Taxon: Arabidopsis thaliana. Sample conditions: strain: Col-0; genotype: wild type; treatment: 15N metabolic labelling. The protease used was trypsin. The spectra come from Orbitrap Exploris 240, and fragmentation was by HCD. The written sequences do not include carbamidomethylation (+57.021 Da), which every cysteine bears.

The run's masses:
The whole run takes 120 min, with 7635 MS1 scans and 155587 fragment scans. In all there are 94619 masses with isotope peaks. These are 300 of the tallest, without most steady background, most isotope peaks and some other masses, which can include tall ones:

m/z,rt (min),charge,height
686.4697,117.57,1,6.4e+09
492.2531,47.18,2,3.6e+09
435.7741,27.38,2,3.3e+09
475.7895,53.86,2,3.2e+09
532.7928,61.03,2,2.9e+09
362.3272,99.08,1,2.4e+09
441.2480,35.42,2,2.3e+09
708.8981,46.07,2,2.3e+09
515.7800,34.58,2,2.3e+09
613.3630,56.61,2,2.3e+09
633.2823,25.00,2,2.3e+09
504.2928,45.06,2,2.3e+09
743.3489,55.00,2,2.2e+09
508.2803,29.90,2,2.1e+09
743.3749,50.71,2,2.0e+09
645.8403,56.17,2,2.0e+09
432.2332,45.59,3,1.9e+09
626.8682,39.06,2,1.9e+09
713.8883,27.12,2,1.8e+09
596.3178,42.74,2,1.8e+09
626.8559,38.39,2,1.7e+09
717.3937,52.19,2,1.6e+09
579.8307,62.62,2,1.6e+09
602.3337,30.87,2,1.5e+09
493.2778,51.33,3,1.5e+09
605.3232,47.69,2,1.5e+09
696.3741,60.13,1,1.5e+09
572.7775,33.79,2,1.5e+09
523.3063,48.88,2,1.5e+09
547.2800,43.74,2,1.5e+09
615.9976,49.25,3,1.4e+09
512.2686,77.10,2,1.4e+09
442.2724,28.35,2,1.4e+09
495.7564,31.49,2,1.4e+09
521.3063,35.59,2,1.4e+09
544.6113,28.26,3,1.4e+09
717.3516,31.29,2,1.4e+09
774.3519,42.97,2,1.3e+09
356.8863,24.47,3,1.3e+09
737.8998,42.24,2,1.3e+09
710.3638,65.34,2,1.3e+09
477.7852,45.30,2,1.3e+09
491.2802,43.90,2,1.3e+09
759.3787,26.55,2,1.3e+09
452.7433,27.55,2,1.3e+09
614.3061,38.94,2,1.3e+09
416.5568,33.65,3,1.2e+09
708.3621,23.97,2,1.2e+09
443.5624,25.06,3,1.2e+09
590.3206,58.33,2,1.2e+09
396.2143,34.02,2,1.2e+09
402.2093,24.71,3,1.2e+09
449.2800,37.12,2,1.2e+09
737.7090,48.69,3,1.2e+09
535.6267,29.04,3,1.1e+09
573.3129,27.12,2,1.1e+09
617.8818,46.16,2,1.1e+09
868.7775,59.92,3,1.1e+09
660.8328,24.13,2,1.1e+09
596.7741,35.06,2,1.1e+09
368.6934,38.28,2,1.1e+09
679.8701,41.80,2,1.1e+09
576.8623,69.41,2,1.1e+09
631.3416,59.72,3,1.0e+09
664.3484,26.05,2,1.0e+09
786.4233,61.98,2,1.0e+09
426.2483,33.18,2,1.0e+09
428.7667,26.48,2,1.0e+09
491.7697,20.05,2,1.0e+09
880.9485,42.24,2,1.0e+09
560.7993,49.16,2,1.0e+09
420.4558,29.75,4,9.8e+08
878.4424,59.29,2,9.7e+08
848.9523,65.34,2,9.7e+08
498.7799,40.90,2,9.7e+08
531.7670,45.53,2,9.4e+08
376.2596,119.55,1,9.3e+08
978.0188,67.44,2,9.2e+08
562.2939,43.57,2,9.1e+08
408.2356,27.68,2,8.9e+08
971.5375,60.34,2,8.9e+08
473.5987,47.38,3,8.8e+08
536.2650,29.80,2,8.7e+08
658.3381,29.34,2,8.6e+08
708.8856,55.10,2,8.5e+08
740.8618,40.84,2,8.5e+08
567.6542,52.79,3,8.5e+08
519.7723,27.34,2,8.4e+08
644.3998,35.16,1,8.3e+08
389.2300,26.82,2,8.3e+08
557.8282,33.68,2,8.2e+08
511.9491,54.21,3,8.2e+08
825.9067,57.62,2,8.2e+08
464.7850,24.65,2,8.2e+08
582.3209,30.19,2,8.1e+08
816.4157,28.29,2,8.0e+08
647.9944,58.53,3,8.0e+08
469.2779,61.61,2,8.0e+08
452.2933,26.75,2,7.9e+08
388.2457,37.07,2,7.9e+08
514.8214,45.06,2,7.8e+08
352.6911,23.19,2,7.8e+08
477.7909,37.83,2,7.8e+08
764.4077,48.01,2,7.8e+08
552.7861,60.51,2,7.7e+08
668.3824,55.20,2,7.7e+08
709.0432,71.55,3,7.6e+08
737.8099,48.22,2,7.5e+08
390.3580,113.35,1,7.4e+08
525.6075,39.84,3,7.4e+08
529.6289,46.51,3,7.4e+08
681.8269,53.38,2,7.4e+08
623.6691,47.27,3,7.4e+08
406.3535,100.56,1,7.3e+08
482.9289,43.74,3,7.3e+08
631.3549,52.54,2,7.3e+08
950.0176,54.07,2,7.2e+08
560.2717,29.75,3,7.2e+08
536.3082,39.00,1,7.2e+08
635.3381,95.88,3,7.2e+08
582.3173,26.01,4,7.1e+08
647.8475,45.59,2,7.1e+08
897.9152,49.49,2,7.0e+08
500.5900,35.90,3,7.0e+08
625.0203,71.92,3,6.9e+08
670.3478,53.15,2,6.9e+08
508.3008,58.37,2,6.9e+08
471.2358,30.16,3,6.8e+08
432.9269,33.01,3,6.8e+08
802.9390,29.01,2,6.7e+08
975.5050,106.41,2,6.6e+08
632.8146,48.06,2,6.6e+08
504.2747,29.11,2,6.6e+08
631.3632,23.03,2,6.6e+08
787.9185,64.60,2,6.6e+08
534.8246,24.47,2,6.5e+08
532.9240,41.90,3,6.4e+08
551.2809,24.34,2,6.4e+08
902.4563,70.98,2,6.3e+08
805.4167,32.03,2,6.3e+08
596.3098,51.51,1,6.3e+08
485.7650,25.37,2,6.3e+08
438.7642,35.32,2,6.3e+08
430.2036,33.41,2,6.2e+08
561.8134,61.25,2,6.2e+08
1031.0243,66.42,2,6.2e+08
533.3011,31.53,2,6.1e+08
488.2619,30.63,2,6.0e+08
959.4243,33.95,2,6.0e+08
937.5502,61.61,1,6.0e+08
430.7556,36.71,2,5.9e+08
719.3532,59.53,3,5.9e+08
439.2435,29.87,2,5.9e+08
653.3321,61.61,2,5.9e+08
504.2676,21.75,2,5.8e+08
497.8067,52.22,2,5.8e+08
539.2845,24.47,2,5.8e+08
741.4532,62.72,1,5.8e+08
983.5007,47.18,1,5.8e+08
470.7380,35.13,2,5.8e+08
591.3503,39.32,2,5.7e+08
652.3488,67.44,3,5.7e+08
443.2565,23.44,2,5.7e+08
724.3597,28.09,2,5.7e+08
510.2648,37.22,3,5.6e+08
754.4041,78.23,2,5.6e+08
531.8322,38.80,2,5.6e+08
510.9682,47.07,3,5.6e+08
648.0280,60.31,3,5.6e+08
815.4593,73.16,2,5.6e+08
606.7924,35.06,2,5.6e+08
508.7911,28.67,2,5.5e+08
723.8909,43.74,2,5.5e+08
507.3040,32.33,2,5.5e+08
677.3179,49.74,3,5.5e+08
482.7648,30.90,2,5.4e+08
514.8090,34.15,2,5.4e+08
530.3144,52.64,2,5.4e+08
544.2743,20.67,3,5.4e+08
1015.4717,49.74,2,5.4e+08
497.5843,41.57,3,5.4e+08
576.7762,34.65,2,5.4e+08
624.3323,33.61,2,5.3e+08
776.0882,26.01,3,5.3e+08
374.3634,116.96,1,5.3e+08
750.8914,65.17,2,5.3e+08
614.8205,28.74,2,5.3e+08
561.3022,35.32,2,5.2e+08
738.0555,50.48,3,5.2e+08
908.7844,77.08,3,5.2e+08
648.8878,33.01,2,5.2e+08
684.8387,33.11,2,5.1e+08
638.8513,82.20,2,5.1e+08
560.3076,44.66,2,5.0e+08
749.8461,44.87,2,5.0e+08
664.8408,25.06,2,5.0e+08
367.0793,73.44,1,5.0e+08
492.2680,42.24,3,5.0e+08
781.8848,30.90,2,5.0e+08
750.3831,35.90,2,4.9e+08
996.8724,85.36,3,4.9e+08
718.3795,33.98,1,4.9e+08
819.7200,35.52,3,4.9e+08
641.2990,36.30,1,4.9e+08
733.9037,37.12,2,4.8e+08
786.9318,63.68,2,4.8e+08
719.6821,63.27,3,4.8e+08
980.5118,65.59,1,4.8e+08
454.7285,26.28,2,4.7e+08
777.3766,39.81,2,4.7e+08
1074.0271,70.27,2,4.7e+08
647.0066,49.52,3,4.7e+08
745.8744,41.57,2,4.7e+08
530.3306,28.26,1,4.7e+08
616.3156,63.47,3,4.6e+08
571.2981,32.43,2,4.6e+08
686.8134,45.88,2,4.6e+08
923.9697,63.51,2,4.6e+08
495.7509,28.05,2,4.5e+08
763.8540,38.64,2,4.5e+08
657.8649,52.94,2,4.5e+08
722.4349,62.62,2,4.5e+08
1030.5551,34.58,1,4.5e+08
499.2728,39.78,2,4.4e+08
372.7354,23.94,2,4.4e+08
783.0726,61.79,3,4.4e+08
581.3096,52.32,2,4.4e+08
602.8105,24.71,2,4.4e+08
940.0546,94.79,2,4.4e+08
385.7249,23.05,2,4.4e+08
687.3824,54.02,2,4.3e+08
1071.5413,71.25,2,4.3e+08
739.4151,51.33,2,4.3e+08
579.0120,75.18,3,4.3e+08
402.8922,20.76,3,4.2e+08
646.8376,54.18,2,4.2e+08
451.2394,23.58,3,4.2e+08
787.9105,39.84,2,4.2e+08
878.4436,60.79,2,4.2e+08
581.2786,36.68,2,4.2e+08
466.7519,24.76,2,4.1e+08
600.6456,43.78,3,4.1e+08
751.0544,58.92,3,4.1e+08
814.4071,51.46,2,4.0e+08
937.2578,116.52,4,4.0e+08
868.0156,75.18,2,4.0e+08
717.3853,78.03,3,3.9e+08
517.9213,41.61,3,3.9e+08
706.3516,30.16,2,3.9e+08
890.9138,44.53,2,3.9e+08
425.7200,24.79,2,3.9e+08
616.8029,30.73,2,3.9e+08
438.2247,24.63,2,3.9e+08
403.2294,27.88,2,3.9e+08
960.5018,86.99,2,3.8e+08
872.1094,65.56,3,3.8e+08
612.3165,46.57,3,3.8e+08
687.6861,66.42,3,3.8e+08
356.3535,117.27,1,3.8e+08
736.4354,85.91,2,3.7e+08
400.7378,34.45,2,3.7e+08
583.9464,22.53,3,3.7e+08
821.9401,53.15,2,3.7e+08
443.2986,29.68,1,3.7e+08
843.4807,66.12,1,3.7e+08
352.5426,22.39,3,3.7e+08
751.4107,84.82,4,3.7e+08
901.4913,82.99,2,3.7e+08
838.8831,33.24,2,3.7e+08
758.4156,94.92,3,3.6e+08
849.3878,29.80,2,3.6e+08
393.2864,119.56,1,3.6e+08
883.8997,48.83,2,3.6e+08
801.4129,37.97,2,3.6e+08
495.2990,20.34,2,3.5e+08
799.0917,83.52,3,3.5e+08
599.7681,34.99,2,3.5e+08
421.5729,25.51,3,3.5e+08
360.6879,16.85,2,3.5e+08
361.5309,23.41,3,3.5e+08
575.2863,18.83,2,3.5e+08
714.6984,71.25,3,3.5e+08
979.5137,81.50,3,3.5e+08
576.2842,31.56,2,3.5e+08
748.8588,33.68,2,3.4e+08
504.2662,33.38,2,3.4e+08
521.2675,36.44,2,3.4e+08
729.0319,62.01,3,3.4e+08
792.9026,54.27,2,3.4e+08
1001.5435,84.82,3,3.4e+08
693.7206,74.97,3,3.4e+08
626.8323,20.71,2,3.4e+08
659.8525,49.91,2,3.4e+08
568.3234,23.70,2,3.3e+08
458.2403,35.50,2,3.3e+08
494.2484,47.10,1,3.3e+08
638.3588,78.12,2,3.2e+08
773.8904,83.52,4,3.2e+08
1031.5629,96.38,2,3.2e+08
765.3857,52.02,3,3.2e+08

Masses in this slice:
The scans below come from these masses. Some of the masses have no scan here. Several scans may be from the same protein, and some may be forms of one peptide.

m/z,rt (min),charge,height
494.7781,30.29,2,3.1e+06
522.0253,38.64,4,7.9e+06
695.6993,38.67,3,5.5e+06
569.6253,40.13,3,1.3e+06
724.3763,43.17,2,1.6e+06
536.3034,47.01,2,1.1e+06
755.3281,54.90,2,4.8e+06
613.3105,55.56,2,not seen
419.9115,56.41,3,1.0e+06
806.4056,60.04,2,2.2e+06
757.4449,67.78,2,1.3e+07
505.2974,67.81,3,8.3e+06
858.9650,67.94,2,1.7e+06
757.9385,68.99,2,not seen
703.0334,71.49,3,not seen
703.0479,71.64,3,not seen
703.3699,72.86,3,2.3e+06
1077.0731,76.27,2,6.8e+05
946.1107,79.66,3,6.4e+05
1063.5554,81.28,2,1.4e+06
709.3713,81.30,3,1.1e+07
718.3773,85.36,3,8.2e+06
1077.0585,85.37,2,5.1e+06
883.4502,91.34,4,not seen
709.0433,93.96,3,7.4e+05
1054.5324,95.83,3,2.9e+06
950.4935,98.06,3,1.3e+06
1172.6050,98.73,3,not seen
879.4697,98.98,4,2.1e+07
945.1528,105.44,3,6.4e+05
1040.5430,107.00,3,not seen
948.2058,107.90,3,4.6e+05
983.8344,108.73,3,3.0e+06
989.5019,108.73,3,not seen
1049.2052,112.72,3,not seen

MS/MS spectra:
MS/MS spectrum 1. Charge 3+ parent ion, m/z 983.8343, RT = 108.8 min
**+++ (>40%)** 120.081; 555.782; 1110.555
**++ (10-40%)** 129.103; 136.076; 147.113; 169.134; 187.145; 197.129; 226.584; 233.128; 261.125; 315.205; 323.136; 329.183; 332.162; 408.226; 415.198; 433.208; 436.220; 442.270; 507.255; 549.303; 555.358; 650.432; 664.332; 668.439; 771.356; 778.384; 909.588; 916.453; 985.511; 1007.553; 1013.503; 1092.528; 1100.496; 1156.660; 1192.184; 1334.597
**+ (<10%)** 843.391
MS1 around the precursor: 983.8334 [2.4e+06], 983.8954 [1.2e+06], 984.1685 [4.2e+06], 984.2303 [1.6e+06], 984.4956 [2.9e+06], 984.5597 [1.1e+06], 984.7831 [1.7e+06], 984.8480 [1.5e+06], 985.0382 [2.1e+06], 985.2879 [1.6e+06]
Best candidate: [-17.0265]-QNPLIDITATLGSPVISFGAEAGYDTTSK
Reliability: about even
Competing matches: n/a
Peak assignments:
mz,ion
120.081,immonium F
436.220,b4
549.303,b5
323.136,b3
664.332,b6
147.113,y1
136.076,immonium Y
771.356,y7
408.226,a4
129.103,y1-H2O

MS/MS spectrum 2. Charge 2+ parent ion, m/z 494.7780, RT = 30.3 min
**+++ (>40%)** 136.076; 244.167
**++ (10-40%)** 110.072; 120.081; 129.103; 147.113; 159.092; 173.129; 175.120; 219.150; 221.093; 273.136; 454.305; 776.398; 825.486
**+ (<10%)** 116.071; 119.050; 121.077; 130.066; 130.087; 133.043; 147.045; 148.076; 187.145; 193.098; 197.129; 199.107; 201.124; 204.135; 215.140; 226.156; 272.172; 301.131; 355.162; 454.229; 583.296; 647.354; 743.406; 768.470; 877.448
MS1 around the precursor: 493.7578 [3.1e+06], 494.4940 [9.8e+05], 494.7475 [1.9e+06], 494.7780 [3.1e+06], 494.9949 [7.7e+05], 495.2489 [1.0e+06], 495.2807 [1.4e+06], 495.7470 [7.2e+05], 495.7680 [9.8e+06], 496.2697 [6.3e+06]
Best candidate: YGSNLPLPK
Reliability: almost certain
Competing matches: n/a
Peak assignments:
mz,ion
136.076,immonium Y
244.167,y2
825.486,y8
129.103,y1-H2O
454.305,y4
147.113,y1
221.093,b2
768.470,y7
193.098,a2
226.156,y2-H2O
130.087,y1-NH3

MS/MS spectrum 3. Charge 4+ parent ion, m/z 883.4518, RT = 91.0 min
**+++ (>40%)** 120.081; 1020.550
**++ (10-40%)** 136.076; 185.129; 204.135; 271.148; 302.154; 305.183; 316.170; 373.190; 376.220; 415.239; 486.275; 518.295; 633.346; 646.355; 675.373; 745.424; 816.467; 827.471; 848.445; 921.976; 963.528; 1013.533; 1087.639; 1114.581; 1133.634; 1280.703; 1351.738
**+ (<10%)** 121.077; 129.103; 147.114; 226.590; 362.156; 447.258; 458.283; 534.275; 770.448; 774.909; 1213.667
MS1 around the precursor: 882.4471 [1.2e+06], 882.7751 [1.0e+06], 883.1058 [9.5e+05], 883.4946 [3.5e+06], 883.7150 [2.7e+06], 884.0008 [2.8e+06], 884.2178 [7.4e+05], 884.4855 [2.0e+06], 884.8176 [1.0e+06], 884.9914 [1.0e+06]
Best candidate: EIKNGRLAMFAM[+15.9949]LGFFIQAYVTGEGPVENLAK
Reliability: about even
Competing matches: EIKNGRLAM[+15.9949]FAMLGFFIQAYVTGEGPVENLAK (about even)
Peak assignments for the leading candidate:
mz,ion
120.081,immonium F
136.076,immonium Y
848.445,b15++
1114.581,y11
921.976,b16++
1013.533,y10
827.471,y8
129.103,y1-H2O
147.114,y1
1213.667,b11-H2O
770.448,y7
774.909,b14++
Likely co-fragmented peptide: LAMVAFLGFAVQAAATGK [z=2] - b2 185.129, y2 204.135, y3 305.183, b3 316.170, y4 376.220, b4 415.239, y5 447.258, b5 486.275, y6 518.295, b6 633.346, y7 646.355, y8 745.424, y9 816.467, y10 963.528, y11 1020.550, y12 1133.634, y13 1280.703, y14 1351.738

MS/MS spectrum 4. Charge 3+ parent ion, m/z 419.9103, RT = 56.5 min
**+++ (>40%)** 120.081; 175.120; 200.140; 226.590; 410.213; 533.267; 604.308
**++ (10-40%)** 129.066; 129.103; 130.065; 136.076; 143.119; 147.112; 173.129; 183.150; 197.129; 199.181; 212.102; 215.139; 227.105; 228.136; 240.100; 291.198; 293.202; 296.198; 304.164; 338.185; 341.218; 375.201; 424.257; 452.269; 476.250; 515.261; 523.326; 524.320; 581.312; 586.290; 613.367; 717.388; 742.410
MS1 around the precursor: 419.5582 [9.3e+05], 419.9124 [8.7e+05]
Best candidate: NLLTVIAGTAER
Reliability: almost certain
Competing matches: n/a
Peak assignments:
mz,ion
175.120,y1
604.308,y6
200.140,a2
533.267,y5
129.066,AG internal
424.257,b4-H2O
228.136,b2
375.201,y3
523.326,b5-H2O
341.218,b3
586.290,y6-H2O
515.261,y5-H2O
476.250,y4
197.129,LT-H2O internal
215.139,LT internal
717.388,y7
304.164,y2

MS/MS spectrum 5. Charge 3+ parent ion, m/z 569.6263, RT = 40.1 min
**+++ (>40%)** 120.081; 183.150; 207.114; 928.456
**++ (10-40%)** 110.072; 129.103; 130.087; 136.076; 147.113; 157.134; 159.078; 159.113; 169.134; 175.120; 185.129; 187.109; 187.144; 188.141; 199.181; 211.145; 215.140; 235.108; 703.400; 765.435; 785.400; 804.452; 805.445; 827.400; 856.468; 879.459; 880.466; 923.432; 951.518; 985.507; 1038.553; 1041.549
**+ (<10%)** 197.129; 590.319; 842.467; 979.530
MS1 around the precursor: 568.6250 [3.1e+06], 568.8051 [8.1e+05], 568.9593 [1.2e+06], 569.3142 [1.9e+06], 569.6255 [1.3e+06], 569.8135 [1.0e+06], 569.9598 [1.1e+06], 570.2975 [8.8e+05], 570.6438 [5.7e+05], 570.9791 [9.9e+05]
Best candidate: SFLITCESGTSLVHR
Reliability: highly likely
Competing matches: n/a
Peak assignments:
mz,ion
120.081,immonium F
207.114,a2
175.120,y1
235.108,b2
110.072,immonium H
985.507,y9
856.468,y8

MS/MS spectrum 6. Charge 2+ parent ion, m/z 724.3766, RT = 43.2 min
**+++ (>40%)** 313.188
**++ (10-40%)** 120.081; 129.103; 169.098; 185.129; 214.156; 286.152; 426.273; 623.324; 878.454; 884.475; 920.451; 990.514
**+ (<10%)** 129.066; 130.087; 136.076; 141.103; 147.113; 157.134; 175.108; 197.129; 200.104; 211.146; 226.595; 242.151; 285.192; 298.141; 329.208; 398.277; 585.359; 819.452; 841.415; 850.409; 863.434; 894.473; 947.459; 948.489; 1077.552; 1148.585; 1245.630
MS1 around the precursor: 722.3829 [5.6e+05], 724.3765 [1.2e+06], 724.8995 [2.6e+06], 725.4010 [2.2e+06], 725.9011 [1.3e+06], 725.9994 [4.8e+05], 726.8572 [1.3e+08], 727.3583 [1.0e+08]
Best candidate: TTPAEEFSPLVEK
Reliability: almost certain
Competing matches: n/a
Peak assignments:
mz,ion
623.324,y11++
120.081,immonium F
129.103,y1-H2O
130.087,y1-NH3
819.452,y7
1077.552,y9
948.489,y8
147.113,y1
1148.585,y10
1245.630,y11
175.108,a2
585.359,y5

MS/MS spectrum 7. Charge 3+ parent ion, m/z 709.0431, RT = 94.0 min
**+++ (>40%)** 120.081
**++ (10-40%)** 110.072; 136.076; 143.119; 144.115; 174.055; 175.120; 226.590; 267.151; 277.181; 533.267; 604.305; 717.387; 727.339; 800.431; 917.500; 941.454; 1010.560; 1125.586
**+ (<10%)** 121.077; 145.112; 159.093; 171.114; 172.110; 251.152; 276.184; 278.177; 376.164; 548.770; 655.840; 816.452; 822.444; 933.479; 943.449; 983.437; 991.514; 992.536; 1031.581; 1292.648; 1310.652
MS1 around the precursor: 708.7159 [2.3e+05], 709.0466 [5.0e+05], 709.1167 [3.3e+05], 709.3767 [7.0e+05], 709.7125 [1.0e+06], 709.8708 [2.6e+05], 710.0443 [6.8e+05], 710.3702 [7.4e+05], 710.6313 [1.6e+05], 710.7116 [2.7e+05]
Compared with scan 4, the neutral mass is about 867.40 Da heavier. Shared peaks include scan 4's y1, y5, y6 and y7.
Best candidate: HLSDPFGNNLLTVIAGTAER
Reliability: highly likely
Competing matches: n/a
Peak assignments:
mz,ion
120.081,immonium F
110.072,immonium H
604.305,y6
533.267,y5
717.387,y7
917.500,y9
175.120,y1
251.152,b2
1292.648,b12-NH3
816.452,y8

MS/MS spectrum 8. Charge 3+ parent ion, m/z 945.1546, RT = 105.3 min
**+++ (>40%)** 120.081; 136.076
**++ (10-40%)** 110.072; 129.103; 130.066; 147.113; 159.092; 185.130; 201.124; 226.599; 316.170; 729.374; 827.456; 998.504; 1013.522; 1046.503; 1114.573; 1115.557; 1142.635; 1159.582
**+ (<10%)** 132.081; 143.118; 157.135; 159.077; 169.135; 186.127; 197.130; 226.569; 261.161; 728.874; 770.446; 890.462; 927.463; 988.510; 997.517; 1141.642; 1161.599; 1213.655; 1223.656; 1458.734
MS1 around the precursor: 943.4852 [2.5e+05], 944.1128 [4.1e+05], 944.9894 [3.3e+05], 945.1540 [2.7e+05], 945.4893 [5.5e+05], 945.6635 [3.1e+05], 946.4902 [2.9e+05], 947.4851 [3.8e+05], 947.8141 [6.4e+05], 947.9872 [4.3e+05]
Best candidate: LAMFAM[+15.9949]LGFFIQAYVTGEGPVENLAK
Reliability: highly likely
Competing matches: n/a
Peak assignments:
mz,ion
120.081,immonium F
136.076,immonium Y
1114.573,y11
827.456,y8
1013.522,y10
129.103,y1-H2O
201.124,y2-NH3
185.130,b2
316.170,b3
147.113,y1
169.135,PV-CO internal
157.135,a2
770.446,y7
159.077,TG internal
1213.655,y12
261.161,FI internal
197.130,PV internal

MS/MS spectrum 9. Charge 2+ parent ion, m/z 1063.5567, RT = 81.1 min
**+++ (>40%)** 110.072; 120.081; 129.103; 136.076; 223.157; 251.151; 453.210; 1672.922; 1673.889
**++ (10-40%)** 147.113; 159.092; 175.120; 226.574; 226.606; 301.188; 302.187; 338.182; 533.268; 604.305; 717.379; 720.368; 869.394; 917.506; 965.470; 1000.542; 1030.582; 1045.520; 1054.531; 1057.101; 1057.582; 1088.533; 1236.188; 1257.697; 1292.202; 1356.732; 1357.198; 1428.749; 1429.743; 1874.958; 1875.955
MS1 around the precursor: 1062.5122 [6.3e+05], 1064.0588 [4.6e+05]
Against scan 7, this peptide measures about 0.99 Da heavier. Shared peaks include scan 7's b2, y1, y5, y6, y7 and y9.
Best candidate: HLSDPFGN[+0.9840]NLLTVIAGTAER
Reliability: highly likely
Competing matches: n/a
Peak assignments:
mz,ion
251.151,b2
453.210,b4
223.157,a2
1673.889,y16
110.072,immonium H
120.081,immonium F
175.120,y1
1875.955,y18
917.506,y9
1054.531,precursor-H2O++
1030.582,y10
1429.743,y14
604.305,y6
717.379,y7
1257.697,y12
533.268,y5
338.182,b3
869.394,b8

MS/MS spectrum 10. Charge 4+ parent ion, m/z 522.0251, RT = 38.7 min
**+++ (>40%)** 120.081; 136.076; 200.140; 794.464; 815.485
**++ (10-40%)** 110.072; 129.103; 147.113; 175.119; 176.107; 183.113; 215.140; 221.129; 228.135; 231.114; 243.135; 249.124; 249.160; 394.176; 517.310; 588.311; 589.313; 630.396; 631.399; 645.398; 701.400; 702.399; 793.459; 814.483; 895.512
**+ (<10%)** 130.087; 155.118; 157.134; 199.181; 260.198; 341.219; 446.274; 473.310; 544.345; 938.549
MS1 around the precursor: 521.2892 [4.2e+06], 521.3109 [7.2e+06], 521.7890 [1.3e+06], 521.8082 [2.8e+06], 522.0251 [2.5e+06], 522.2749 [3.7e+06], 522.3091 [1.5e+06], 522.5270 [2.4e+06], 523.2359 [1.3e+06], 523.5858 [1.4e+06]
Best candidate: LEVQYFHDHATVTAAAALK
Reliability: highly likely
Competing matches: n/a
Peak assignments:
mz,ion
120.081,immonium F
136.076,immonium Y
215.140,a2
243.135,b2
147.113,y1
129.103,y1-H2O
645.398,y7
110.072,immonium H
473.310,y5
544.345,y6
130.087,y1-NH3
260.198,y2
Likely co-fragmented peptide: FTYLASAIR [z=2] - y1 175.119, b2 249.124, y4 446.274, y5 517.310, y6 630.396, y7 793.459

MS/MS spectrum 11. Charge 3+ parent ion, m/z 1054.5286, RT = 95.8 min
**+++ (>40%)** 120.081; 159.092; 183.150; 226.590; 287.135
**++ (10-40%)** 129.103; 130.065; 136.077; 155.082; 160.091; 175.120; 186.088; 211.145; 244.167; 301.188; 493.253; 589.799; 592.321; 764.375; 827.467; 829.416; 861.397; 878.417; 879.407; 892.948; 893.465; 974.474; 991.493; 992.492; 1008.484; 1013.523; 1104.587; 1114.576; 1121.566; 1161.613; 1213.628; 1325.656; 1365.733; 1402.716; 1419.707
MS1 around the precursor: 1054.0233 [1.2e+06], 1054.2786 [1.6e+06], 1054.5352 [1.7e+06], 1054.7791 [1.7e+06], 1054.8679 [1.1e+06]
Best candidate: NGRLAM[+15.9949]FAMLGFFIQAYVTGEGPVENLAK as its M+1 isotope
Reliability: less likely
Competing matches: NGRLAM[+15.9949]FAMLGFFIQ[+0.9840]AYVTGEGPVENLAK (less likely)
Peak assignments for the leading candidate:
mz,ion
120.081,immonium F
1114.576,y11
1013.523,y10
1213.628,y12
827.467,y8
136.077,immonium Y
974.474,b17++
1325.656,b12
129.103,y1-H2O
1008.484,b9
589.799,b11++
1121.566,b10
892.948,b16++

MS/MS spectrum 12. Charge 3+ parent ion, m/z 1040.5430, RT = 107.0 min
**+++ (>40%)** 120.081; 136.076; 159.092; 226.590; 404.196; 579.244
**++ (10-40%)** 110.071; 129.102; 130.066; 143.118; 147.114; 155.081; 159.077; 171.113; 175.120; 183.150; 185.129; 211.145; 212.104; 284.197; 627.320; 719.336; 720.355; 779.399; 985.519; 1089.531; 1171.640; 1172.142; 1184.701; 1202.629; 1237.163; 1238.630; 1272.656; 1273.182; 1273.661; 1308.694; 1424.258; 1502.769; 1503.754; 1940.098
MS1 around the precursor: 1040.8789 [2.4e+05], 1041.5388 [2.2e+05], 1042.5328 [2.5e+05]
Best candidate: TGLGSSAAMTTAVVAALLHYLGVVDLSDPCK as its M+2 isotope
Reliability: highly likely
Competing matches: n/a
Peak assignments:
mz,ion
404.196,y3
136.076,immonium Y
1172.142,y22++ isotope
1089.531,y10
129.102,y1-H2O
1202.629,y11
1272.656,y24++
147.114,y1
1502.769,b17
110.071,immonium H
1237.163,y23++
719.336,y6
159.077,b2
627.320,b8-H2O
1171.640,y22++
985.519,y18++

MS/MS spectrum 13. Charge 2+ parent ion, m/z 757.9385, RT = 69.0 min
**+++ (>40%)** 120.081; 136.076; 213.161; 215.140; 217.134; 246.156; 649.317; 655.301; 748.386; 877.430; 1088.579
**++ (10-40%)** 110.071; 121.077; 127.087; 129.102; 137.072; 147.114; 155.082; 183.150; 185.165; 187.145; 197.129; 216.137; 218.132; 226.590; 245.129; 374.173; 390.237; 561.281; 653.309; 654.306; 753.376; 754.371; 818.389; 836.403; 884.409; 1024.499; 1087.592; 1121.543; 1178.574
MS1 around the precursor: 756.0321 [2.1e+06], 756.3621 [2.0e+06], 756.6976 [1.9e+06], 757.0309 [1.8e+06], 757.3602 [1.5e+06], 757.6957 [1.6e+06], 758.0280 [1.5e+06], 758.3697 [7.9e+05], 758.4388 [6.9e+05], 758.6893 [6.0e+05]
Best candidate: no confident match

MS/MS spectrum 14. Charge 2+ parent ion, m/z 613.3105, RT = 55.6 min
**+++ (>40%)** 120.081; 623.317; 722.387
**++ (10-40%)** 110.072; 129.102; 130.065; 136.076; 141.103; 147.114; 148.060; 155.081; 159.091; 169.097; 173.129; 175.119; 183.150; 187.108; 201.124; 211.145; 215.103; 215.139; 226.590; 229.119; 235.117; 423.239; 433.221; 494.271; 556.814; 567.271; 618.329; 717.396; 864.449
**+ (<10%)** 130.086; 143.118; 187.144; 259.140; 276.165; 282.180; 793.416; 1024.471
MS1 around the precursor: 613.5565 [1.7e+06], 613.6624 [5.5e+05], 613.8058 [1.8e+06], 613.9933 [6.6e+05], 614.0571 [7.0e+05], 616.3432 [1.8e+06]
Best candidate: DVFFVAVSGER
Reliability: highly likely
Competing matches: n/a
Peak assignments:
mz,ion
120.081,immonium F
175.119,y1
618.329,y6
717.396,y7
187.108,a2
864.449,y8
215.103,b2

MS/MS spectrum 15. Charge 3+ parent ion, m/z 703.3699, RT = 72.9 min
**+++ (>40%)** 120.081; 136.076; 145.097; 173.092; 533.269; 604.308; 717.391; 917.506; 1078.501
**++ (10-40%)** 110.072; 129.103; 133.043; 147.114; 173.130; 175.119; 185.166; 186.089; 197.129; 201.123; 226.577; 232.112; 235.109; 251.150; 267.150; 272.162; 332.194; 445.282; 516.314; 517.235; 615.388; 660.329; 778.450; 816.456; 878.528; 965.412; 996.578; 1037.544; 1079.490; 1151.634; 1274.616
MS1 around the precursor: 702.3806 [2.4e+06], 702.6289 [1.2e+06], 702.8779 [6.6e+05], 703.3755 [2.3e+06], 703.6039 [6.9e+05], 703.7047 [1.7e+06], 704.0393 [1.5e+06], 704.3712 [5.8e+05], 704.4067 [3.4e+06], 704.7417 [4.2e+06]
Best candidate: HLSDPFGN[-17.0265]NLLTVIAGTAER
Reliability: less likely
Competing matches: HLSDPFGNN[-17.0265]LLTVIAGTAER (less likely)
Peak assignments for the leading candidate:
mz,ion
120.081,immonium F
717.391,y7
173.092,TA internal
604.308,y6
145.097,TA-CO internal
917.506,y9
533.269,y5
1078.501,b10
965.412,b9
110.072,immonium H
816.456,y8
175.119,y1
1274.616,b12-H2O
173.130,LS-CO internal
251.150,b2
201.123,LS internal

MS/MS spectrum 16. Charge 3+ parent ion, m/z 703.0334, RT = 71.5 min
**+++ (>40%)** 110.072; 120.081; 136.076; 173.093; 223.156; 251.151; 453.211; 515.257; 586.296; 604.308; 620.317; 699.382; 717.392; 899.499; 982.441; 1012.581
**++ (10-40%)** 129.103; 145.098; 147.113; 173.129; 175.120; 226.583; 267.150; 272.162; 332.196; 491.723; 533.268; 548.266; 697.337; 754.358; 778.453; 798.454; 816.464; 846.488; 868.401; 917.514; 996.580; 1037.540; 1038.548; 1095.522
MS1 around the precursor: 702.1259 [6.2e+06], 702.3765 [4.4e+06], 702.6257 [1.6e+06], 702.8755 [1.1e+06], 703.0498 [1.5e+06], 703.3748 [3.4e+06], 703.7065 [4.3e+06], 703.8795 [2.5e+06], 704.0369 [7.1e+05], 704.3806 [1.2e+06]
Best candidate: HLSDPFGNNLLT[-18.0106]VIAGTAER
Reliability: about even
Competing matches: HLSDPFGNNLLTVIAGT[-18.0106]AER (less likely); HLSDPFGNNLLTVIAGTAE[-18.0106]R (less likely)
Peak assignments for the leading candidate:
mz,ion
120.081,immonium F
1012.581,y10
110.072,immonium H
251.151,b2
699.382,y7-H2O
899.499,y9
717.392,y7
586.296,y6-H2O
982.441,b9
604.308,y6
173.093,TA internal
223.156,a2
453.211,b4
515.257,y5-H2O
145.098,TA-CO internal
697.337,b6
533.268,y5
548.266,b10++
1095.522,b10
175.120,y1
491.723,b9++
798.454,y8-H2O
868.401,b8
754.358,b7
816.464,y8

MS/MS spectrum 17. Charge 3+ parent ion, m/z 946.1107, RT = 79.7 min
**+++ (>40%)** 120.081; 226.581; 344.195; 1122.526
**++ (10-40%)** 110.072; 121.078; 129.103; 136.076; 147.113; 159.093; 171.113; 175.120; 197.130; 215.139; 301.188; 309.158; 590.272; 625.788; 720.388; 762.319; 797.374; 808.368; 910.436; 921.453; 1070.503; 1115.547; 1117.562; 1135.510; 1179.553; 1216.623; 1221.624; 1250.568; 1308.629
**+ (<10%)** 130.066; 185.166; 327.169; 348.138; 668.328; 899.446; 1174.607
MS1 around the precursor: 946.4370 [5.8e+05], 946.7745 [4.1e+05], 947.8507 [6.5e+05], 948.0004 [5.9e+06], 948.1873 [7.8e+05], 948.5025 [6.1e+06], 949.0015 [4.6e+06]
Best candidate: RFDSSTNLEEAFMSVPDLETMNFR
Reliability: highly likely
Competing matches: n/a
Peak assignments:
mz,ion
120.081,immonium F
1122.526,y9
1250.568,b11
175.120,y1
590.272,b10++
625.788,b11++
808.368,b7
921.453,b8
1308.629,y11
910.436,y7
197.130,VP internal
1135.510,b20++
797.374,y6
668.328,y5

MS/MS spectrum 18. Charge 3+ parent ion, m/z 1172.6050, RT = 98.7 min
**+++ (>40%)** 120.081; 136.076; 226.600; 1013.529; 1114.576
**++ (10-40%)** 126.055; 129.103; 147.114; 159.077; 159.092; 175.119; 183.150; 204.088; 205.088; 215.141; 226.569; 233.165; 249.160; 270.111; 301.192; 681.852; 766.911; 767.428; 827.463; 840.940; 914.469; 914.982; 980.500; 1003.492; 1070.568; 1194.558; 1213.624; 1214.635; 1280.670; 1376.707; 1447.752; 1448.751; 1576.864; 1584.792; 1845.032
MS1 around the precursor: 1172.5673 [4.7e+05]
Best candidate: EIKN[+0.9840]GRLAMFAMLGFFIQAYVTGEGPVENLAK
Reliability: less likely
Competing matches: n/a
Peak assignments:
mz,ion
120.081,immonium F
136.076,immonium Y
1013.529,y10
1114.576,y11
827.463,y8
129.103,y1-H2O
159.077,TG internal
1448.751,y14 isotope
1376.707,y13
215.141,a2
1214.635,b11-H2O
914.469,b16++
1213.624,y12
147.114,y1
1070.568,b19++
1447.752,y14
840.940,b15++
1584.792,b29-NH3++
1280.670,b23++

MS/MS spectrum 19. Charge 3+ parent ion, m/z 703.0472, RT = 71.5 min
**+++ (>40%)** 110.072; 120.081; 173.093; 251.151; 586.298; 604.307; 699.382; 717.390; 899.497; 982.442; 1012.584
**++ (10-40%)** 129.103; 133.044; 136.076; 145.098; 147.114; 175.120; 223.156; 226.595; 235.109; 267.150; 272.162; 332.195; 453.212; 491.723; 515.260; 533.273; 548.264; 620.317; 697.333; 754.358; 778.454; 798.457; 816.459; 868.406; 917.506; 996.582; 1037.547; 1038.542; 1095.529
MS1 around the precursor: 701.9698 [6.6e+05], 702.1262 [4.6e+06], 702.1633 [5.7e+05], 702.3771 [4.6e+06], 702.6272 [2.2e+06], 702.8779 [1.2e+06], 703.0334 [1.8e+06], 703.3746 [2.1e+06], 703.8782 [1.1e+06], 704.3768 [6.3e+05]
Best candidate: unidentified

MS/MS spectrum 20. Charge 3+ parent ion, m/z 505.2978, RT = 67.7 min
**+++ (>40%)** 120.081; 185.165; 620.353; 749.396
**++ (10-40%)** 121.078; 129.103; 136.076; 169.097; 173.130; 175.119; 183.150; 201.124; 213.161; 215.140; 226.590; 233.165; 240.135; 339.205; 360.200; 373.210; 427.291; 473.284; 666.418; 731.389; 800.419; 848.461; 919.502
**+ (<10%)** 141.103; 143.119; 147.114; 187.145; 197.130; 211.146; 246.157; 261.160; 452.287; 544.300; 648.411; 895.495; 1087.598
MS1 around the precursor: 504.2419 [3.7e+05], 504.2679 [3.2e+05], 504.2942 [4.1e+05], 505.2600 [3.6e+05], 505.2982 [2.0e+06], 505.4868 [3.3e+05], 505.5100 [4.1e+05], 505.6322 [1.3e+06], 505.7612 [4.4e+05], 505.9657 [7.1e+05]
Best candidate: LVLTPAAVEFLNAR
Reliability: almost certain
Competing matches: n/a
Peak assignments:
mz,ion
120.081,immonium F
620.353,y5
749.396,y6
185.165,a2
473.284,y4
240.135,PAA internal
360.200,y3
213.161,b2
175.119,y1
169.097,PA internal
848.461,y7
233.165,FL-CO internal
919.502,y8
215.140,LT internal
666.418,b7
339.205,PAAV internal
731.389,y6-H2O
427.291,b4
141.103,PA-CO internal
648.411,b7-H2O
197.130,LT-H2O internal
187.145,LT-CO internal
246.157,y2
544.300,y10++
261.160,FL internal
1087.598,y10

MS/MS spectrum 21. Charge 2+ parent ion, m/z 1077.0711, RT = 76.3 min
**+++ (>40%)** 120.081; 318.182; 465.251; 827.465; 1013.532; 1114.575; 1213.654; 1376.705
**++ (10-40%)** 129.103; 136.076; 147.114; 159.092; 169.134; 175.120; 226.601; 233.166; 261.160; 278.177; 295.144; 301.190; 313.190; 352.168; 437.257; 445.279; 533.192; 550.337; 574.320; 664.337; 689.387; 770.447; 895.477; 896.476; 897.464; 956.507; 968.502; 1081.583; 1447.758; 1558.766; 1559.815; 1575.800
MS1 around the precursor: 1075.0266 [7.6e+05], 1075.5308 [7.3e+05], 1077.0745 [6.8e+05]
Against scan 8, the neutral mass is about 680.31 Da lighter. Recurring here: scan 8's y1, y7, y8, y10, y11 and y12.
Best candidate: LGFFIQAYVTGEGPVENLAK
Reliability: almost certain
Competing matches: n/a
Peak assignments:
mz,ion
120.081,immonium F
1114.575,y11
318.182,b3
465.251,b4
1213.654,y12
1376.705,y13
1013.532,y10
827.465,y8
1447.758,y14
437.257,a4
136.076,immonium Y
1575.800,y15
352.168,GFF internal
129.103,y1-H2O
147.114,y1
574.320,y5
313.190,IQA internal
770.447,y7
295.144,FF internal
1558.766,y15-NH3
233.166,FI-CO internal
261.160,FI internal
956.507,y9
445.279,y4

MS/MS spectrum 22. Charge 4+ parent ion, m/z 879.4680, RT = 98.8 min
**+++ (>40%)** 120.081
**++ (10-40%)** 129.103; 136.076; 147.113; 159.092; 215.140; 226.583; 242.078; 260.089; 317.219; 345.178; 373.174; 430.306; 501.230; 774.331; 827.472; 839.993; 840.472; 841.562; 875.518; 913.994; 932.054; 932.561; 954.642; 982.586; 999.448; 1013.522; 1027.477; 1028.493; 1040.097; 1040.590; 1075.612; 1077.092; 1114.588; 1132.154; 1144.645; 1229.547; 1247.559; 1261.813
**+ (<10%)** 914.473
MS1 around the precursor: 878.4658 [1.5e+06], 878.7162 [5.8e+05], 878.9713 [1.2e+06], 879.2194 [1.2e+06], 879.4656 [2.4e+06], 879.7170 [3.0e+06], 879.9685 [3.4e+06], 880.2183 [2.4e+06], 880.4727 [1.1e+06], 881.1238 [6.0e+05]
Relative to scan 21, this peptide measures about 1361.72 Da heavier. Recurring here: scan 21's y1, y8, y10 and y11.
Best candidate: EIKNGRLAMFAMLGFFIQAYVTGEGPVENLAK
Reliability: about even
Competing matches: n/a
Peak assignments:
mz,ion
120.081,immonium F
129.103,y1-H2O
136.076,immonium Y
1114.588,y11
1013.522,y10
215.140,a2
827.472,y8
913.994,b16++
147.113,y1
1077.092,y20++
Likely co-fragmented peptide: DSGLQTGDPAGFTLADTLACGTVGHIIGVGVVLGLK [z=4] - b3 260.089, y3 317.219, b4 373.174, y4 430.306, b8 774.331, y9 841.562, y10 954.642, b11 999.448, y13 1261.813

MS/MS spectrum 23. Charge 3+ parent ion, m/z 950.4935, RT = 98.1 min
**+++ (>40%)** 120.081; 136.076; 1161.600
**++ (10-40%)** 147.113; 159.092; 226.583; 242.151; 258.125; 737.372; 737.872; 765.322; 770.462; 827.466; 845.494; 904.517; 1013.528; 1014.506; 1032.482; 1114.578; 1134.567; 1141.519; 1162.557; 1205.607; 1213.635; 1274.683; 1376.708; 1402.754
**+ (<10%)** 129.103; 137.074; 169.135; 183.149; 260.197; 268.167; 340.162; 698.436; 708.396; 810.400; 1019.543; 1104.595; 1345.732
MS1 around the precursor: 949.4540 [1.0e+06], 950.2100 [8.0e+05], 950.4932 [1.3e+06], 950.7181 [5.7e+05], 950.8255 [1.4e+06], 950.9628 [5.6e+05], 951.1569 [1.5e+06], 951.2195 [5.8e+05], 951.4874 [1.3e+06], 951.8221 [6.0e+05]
Against scan 8, this peptide measures about 16.02 Da heavier. Recurring here: that scan's y1, y8, y10, y11 and y12.
Best candidate: LAM[+15.9949]FAM[+15.9949]LGFFIQAYVTGEGPVENLAK
Reliability: highly likely
Competing matches: n/a
Peak assignments:
mz,ion
136.076,immonium Y
120.081,immonium F
1114.578,y11
1013.528,y10
827.466,y8
147.113,y1
1376.708,y13
1213.635,y12
268.167,b3-CH4SO
129.103,y1-H2O

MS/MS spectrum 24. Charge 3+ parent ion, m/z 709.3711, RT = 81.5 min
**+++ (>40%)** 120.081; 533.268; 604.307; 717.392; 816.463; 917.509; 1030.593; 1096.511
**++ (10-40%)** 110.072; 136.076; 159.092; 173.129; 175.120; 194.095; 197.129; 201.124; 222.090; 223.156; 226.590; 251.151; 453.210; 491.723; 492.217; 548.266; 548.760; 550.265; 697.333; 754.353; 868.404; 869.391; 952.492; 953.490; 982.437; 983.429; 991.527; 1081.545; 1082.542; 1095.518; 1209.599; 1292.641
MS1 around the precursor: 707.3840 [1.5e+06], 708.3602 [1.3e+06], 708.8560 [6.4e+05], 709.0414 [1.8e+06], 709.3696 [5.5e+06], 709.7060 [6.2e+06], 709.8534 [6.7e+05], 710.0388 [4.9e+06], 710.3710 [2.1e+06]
The same neutral mass as scan 9, in a different charge state and at about the same time. Shared peaks include scan 9's b4, b8, y1, y5, y6, y7, y9 and y10.
Best candidate: HLSDPFGN[+0.9840]NLLTVIAGTAER
Reliability: about even
Competing matches: HLSDPFGNN[+0.9840]LLTVIAGTAER (about even)
Peak assignments for the leading candidate:
mz,ion
533.268,y5
604.307,y6
717.392,y7
917.509,y9
1030.593,y10
120.081,immonium F
816.463,y8
1096.511,b10
983.429,b9
453.210,b4
697.333,b6
548.760,b10++
175.120,y1
201.124,LS internal
251.151,b2
1292.641,b12-H2O
173.129,LS-CO internal
754.353,b7
110.072,immonium H
550.265,b5
869.391,b8
223.156,a2
492.217,b9++
1209.599,b11

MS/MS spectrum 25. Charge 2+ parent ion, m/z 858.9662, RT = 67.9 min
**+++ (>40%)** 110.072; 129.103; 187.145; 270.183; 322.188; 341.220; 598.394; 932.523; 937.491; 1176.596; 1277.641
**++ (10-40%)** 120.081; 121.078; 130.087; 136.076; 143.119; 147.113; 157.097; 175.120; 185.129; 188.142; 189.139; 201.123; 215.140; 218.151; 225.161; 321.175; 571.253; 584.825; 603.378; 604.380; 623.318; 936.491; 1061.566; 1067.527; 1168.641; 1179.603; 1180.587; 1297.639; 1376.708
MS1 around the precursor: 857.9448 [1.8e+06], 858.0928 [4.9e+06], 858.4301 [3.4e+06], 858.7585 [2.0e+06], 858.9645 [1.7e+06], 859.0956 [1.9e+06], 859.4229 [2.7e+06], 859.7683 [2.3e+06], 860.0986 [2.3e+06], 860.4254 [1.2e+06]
Best candidate: unknown

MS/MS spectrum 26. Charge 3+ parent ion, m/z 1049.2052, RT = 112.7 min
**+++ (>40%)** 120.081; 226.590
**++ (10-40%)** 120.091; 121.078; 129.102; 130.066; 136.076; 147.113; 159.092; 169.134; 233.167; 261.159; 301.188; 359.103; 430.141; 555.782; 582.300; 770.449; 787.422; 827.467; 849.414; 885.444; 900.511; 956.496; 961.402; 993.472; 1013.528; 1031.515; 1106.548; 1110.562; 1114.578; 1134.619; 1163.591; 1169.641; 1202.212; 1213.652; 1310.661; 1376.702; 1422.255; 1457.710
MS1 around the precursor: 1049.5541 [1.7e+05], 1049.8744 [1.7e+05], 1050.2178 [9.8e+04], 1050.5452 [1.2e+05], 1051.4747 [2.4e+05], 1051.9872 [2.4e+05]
Against scan 21, this peptide measures about 992.47 Da heavier. Shared peaks include that scan's y1, y7, y8, y9, y10, y11, y12 and y13. Moved by the same mass: scan 21's b3 to 1310.661 (b12 here), b4 to 1457.710 (b13 here).
Best candidate: N[+0.9840]GRLAMFAMLGFFIQAYVTGEGPVENLAK
Reliability: highly likely
Competing matches: n/a
Peak assignments:
mz,ion
120.081,immonium F
1114.578,y11
827.467,y8
136.076,immonium Y
1213.652,y12
1013.528,y10
1106.548,b10
129.102,y1-H2O
1310.661,b12
1457.710,b13
1376.702,y13
770.449,y7
261.159,FI internal
885.444,b16++
993.472,b9
233.167,FI-CO internal
1163.591,b11
956.496,y9
582.300,b11++
147.113,y1

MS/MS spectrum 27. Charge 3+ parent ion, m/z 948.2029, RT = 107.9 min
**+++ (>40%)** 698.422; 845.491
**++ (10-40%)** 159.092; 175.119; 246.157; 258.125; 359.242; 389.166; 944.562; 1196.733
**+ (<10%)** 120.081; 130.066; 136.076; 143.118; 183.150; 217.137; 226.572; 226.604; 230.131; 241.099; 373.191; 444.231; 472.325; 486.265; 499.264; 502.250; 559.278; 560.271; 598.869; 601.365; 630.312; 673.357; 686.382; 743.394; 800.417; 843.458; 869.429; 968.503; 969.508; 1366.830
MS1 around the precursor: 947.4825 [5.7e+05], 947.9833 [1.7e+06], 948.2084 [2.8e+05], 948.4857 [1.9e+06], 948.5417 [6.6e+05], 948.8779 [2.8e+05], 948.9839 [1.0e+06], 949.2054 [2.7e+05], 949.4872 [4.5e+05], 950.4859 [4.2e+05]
Best candidate: FSPEVLSFAQVAVTGLPLNEVIGTILK
Reliability: about even
Competing matches: n/a
Peak assignments:
mz,ion
1196.733,y11
120.081,immonium F
598.869,y11++
673.357,b6
560.271,b5
1366.830,y13

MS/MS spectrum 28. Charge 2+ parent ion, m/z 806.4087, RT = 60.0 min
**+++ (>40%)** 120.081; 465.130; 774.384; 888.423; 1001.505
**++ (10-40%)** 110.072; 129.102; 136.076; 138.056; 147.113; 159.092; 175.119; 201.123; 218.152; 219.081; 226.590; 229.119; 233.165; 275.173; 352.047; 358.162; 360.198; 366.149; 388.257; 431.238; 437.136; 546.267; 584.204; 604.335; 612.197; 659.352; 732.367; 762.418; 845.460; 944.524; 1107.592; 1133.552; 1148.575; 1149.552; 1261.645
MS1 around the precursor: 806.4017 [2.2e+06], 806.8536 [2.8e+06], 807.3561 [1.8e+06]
Best candidate: AM[+15.9949]FLMIDVDENVAK
Reliability: highly likely
Competing matches: n/a
Peak assignments:
mz,ion
120.081,immonium F
774.384,b7-CH4SO
219.081,b2
366.149,b3
201.123,y2-NH3
129.102,y1-H2O
1133.552,y10
147.113,y1
218.152,y2

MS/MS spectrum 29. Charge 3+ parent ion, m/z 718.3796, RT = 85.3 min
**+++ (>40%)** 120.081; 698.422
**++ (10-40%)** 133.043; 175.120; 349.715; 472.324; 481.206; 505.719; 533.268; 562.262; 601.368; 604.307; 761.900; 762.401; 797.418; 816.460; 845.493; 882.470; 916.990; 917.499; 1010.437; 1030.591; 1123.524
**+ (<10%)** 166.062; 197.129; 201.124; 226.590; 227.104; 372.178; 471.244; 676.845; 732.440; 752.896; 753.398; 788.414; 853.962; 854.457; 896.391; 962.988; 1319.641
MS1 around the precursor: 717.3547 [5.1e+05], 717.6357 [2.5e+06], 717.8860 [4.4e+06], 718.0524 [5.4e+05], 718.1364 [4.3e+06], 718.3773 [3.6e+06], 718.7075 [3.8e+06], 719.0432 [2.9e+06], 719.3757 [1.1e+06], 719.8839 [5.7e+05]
Against scan 7, the neutral mass is about 28.01 Da heavier. Recurring here: scan 7's y1, y5, y6, y8 and y9.
Best candidate: [+27.9949]-HLSDPFGNNLLTVIAGTAER
Reliability: highly likely
Competing matches: n/a
Peak assignments:
mz,ion
120.081,immonium F
917.499,y9
533.268,y5
604.307,y6
1010.437,b9
175.120,y1
562.262,b10++
1123.524,b10
816.460,y8
481.206,b4
1030.591,y10
505.719,b9++
1319.641,b12-H2O
201.124,LS internal
166.062,b1
896.391,b8

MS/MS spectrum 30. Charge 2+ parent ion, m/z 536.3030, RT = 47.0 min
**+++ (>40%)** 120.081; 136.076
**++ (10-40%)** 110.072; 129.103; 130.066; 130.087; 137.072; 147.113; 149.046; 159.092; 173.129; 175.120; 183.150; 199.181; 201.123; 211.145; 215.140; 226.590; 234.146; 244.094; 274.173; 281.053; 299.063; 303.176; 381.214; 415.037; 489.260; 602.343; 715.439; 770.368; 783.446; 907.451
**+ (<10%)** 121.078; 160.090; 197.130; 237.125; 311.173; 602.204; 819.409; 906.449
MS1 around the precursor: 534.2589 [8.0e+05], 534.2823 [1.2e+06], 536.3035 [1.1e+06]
Best candidate: ENILLWQR
Reliability: almost certain
Competing matches: n/a
Peak assignments:
mz,ion
159.092,immonium W
175.120,y1
602.343,y4
489.260,y3
303.176,y2
244.094,b2

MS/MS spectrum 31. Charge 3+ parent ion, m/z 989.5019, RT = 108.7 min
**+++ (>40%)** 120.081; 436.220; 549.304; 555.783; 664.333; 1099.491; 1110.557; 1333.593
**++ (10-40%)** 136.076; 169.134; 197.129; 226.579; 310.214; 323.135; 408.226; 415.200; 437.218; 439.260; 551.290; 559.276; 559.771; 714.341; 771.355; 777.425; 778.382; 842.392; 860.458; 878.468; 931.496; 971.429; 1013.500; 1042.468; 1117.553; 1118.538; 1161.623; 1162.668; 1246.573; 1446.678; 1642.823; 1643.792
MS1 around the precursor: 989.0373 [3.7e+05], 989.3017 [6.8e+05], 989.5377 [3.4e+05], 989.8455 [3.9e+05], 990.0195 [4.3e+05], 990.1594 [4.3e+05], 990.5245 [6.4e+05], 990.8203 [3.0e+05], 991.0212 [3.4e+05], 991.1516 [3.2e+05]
Best candidate: QNPLIDITATLGSPVISFGAEAGYDTTSK
Reliability: highly likely
Competing matches: n/a
Peak assignments:
mz,ion
120.081,immonium F
436.220,b4-NH3
549.304,b5-NH3
664.333,b6-NH3
1099.491,y11
1333.593,y13
323.135,b3-NH3
771.355,y7
842.392,y8
169.134,PV-CO internal
971.429,y9
878.468,b8-NH3
197.129,PV internal
1246.573,y12
777.425,b7-NH3
1446.678,y14
1642.823,y16
1162.668,b11-H2O
136.076,immonium Y
1042.468,y10
310.214,PVI internal
714.341,y6

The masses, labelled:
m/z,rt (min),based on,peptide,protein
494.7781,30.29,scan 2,YGSNLPLPK,At3g10130
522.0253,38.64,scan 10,LEVQYFHDHATVTAAAALK,VDAC2
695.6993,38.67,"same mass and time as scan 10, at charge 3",LEVQYFHDHATVTAAAALK,VDAC2
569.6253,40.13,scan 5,SFLITCESGTSLVHR,SSL9
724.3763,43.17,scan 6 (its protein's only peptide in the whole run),TTPAEEFSPLVEK,PPD7 (rests on one peptide)
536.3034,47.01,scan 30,ENILLWQR,RUS5
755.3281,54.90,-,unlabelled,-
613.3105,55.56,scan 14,DVFFVAVSGER,SSL9
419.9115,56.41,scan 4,NLLTVIAGTAER,LHCB5
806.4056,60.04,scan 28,AM[+15.9949]FLMIDVDENVAK,RPL4
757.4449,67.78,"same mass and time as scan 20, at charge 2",LVLTPAAVEFLNAR,RPL4
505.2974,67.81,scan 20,LVLTPAAVEFLNAR,RPL4
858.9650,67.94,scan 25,unlabelled,-
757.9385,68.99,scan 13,unlabelled,-
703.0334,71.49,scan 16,HLSDPFGNNLLT[-18.0106]VIAGTAER (site uncertain),LHCB5
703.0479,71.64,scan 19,unlabelled,-
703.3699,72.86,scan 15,HLSDPFGN[-17.0265]NLLTVIAGTAER (only a guess),"LHCB5, if the peptide is right"
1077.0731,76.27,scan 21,LGFFIQAYVTGEGPVENLAK,LHCB5
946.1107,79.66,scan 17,RFDSSTNLEEAFMSVPDLETMNFR,At3g10130
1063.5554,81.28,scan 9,HLSDPFGN[+0.9840]NLLTVIAGTAER,LHCB5
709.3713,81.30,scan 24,HLSDPFGN[+0.9840]NLLTVIAGTAER (site uncertain),LHCB5
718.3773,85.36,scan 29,[+27.9949]-HLSDPFGNNLLTVIAGTAER,LHCB5
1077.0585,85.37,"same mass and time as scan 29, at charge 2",[+27.9949]-HLSDPFGNNLLTVIAGTAER,LHCB5
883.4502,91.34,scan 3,EIKNGRLAMFAM[+15.9949]LGFFIQAYVTGEGPVENLAK (site uncertain),LHCB5
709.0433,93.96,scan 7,HLSDPFGNNLLTVIAGTAER,LHCB5
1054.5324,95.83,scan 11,NGRLAM[+15.9949]FAMLGFFIQAYVTGEGPVENLAK as its M+1 isotope (only a guess),"LHCB5, if the peptide is right"
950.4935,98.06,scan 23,LAM[+15.9949]FAM[+15.9949]LGFFIQAYVTGEGPVENLAK,LHCB5
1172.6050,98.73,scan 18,EIKN[+0.9840]GRLAMFAMLGFFIQAYVTGEGPVENLAK (only a guess),"LHCB5, if the peptide is right"
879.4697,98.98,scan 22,EIKNGRLAMFAMLGFFIQAYVTGEGPVENLAK (uncertain),"LHCB5, if the peptide is right"
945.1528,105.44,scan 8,LAMFAM[+15.9949]LGFFIQAYVTGEGPVENLAK,LHCB5
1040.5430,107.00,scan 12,TGLGSSAAMTTAVVAALLHYLGVVDLSDPCK as its M+2 isotope,PMK
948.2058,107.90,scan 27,FSPEVLSFAQVAVTGLPLNEVIGTILK (uncertain),"PMK, if the peptide is right"
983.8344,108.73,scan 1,[-17.0265]-QNPLIDITATLGSPVISFGAEAGYDTTSK (uncertain),"VDAC2, if the peptide is right"
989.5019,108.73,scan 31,QNPLIDITATLGSPVISFGAEAGYDTTSK,VDAC2
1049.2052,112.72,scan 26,N[+0.9840]GRLAMFAMLGFFIQAYVTGEGPVENLAK,LHCB5

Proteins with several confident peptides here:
- Scans 2 and 17: 2 peptides of Heme-binding-like protein At3g10130, chloroplastic (At3g10130, Q9SR77). These scans cover residues 97-120 and 220-228 of its 309 residues.
- Scans 3, 4, 7, 8, 9, 16, 21, 23, 24, 26 and 29: 6 peptides of Chlorophyll a-b binding protein CP26, chloroplastic (LHCB5, Q9XF89). These scans cover residues 225-276 of its 280 residues. Scans 11, 15, 18 and 22 may belong here too.
- Scans 5 and 14: 2 peptides of Protein STRICTOSIDINE SYNTHASE-LIKE 9 (SSL9, Q9M1J6). These scans cover residues 181-191 and 225-239 of its 370 residues.
- Scans 10 and 31: 2 peptides of Mitochondrial outer membrane protein porin 2 (VDAC2, Q9FJX3). These scans cover residues 106-153 of its 276 residues. Scan 1 may belong here too.
- Scans 20 and 28: 2 peptides of Large ribosomal subunit protein uL4c (RPL4, O50061). These scans cover residues 207-220 and 247-260 of its 282 residues.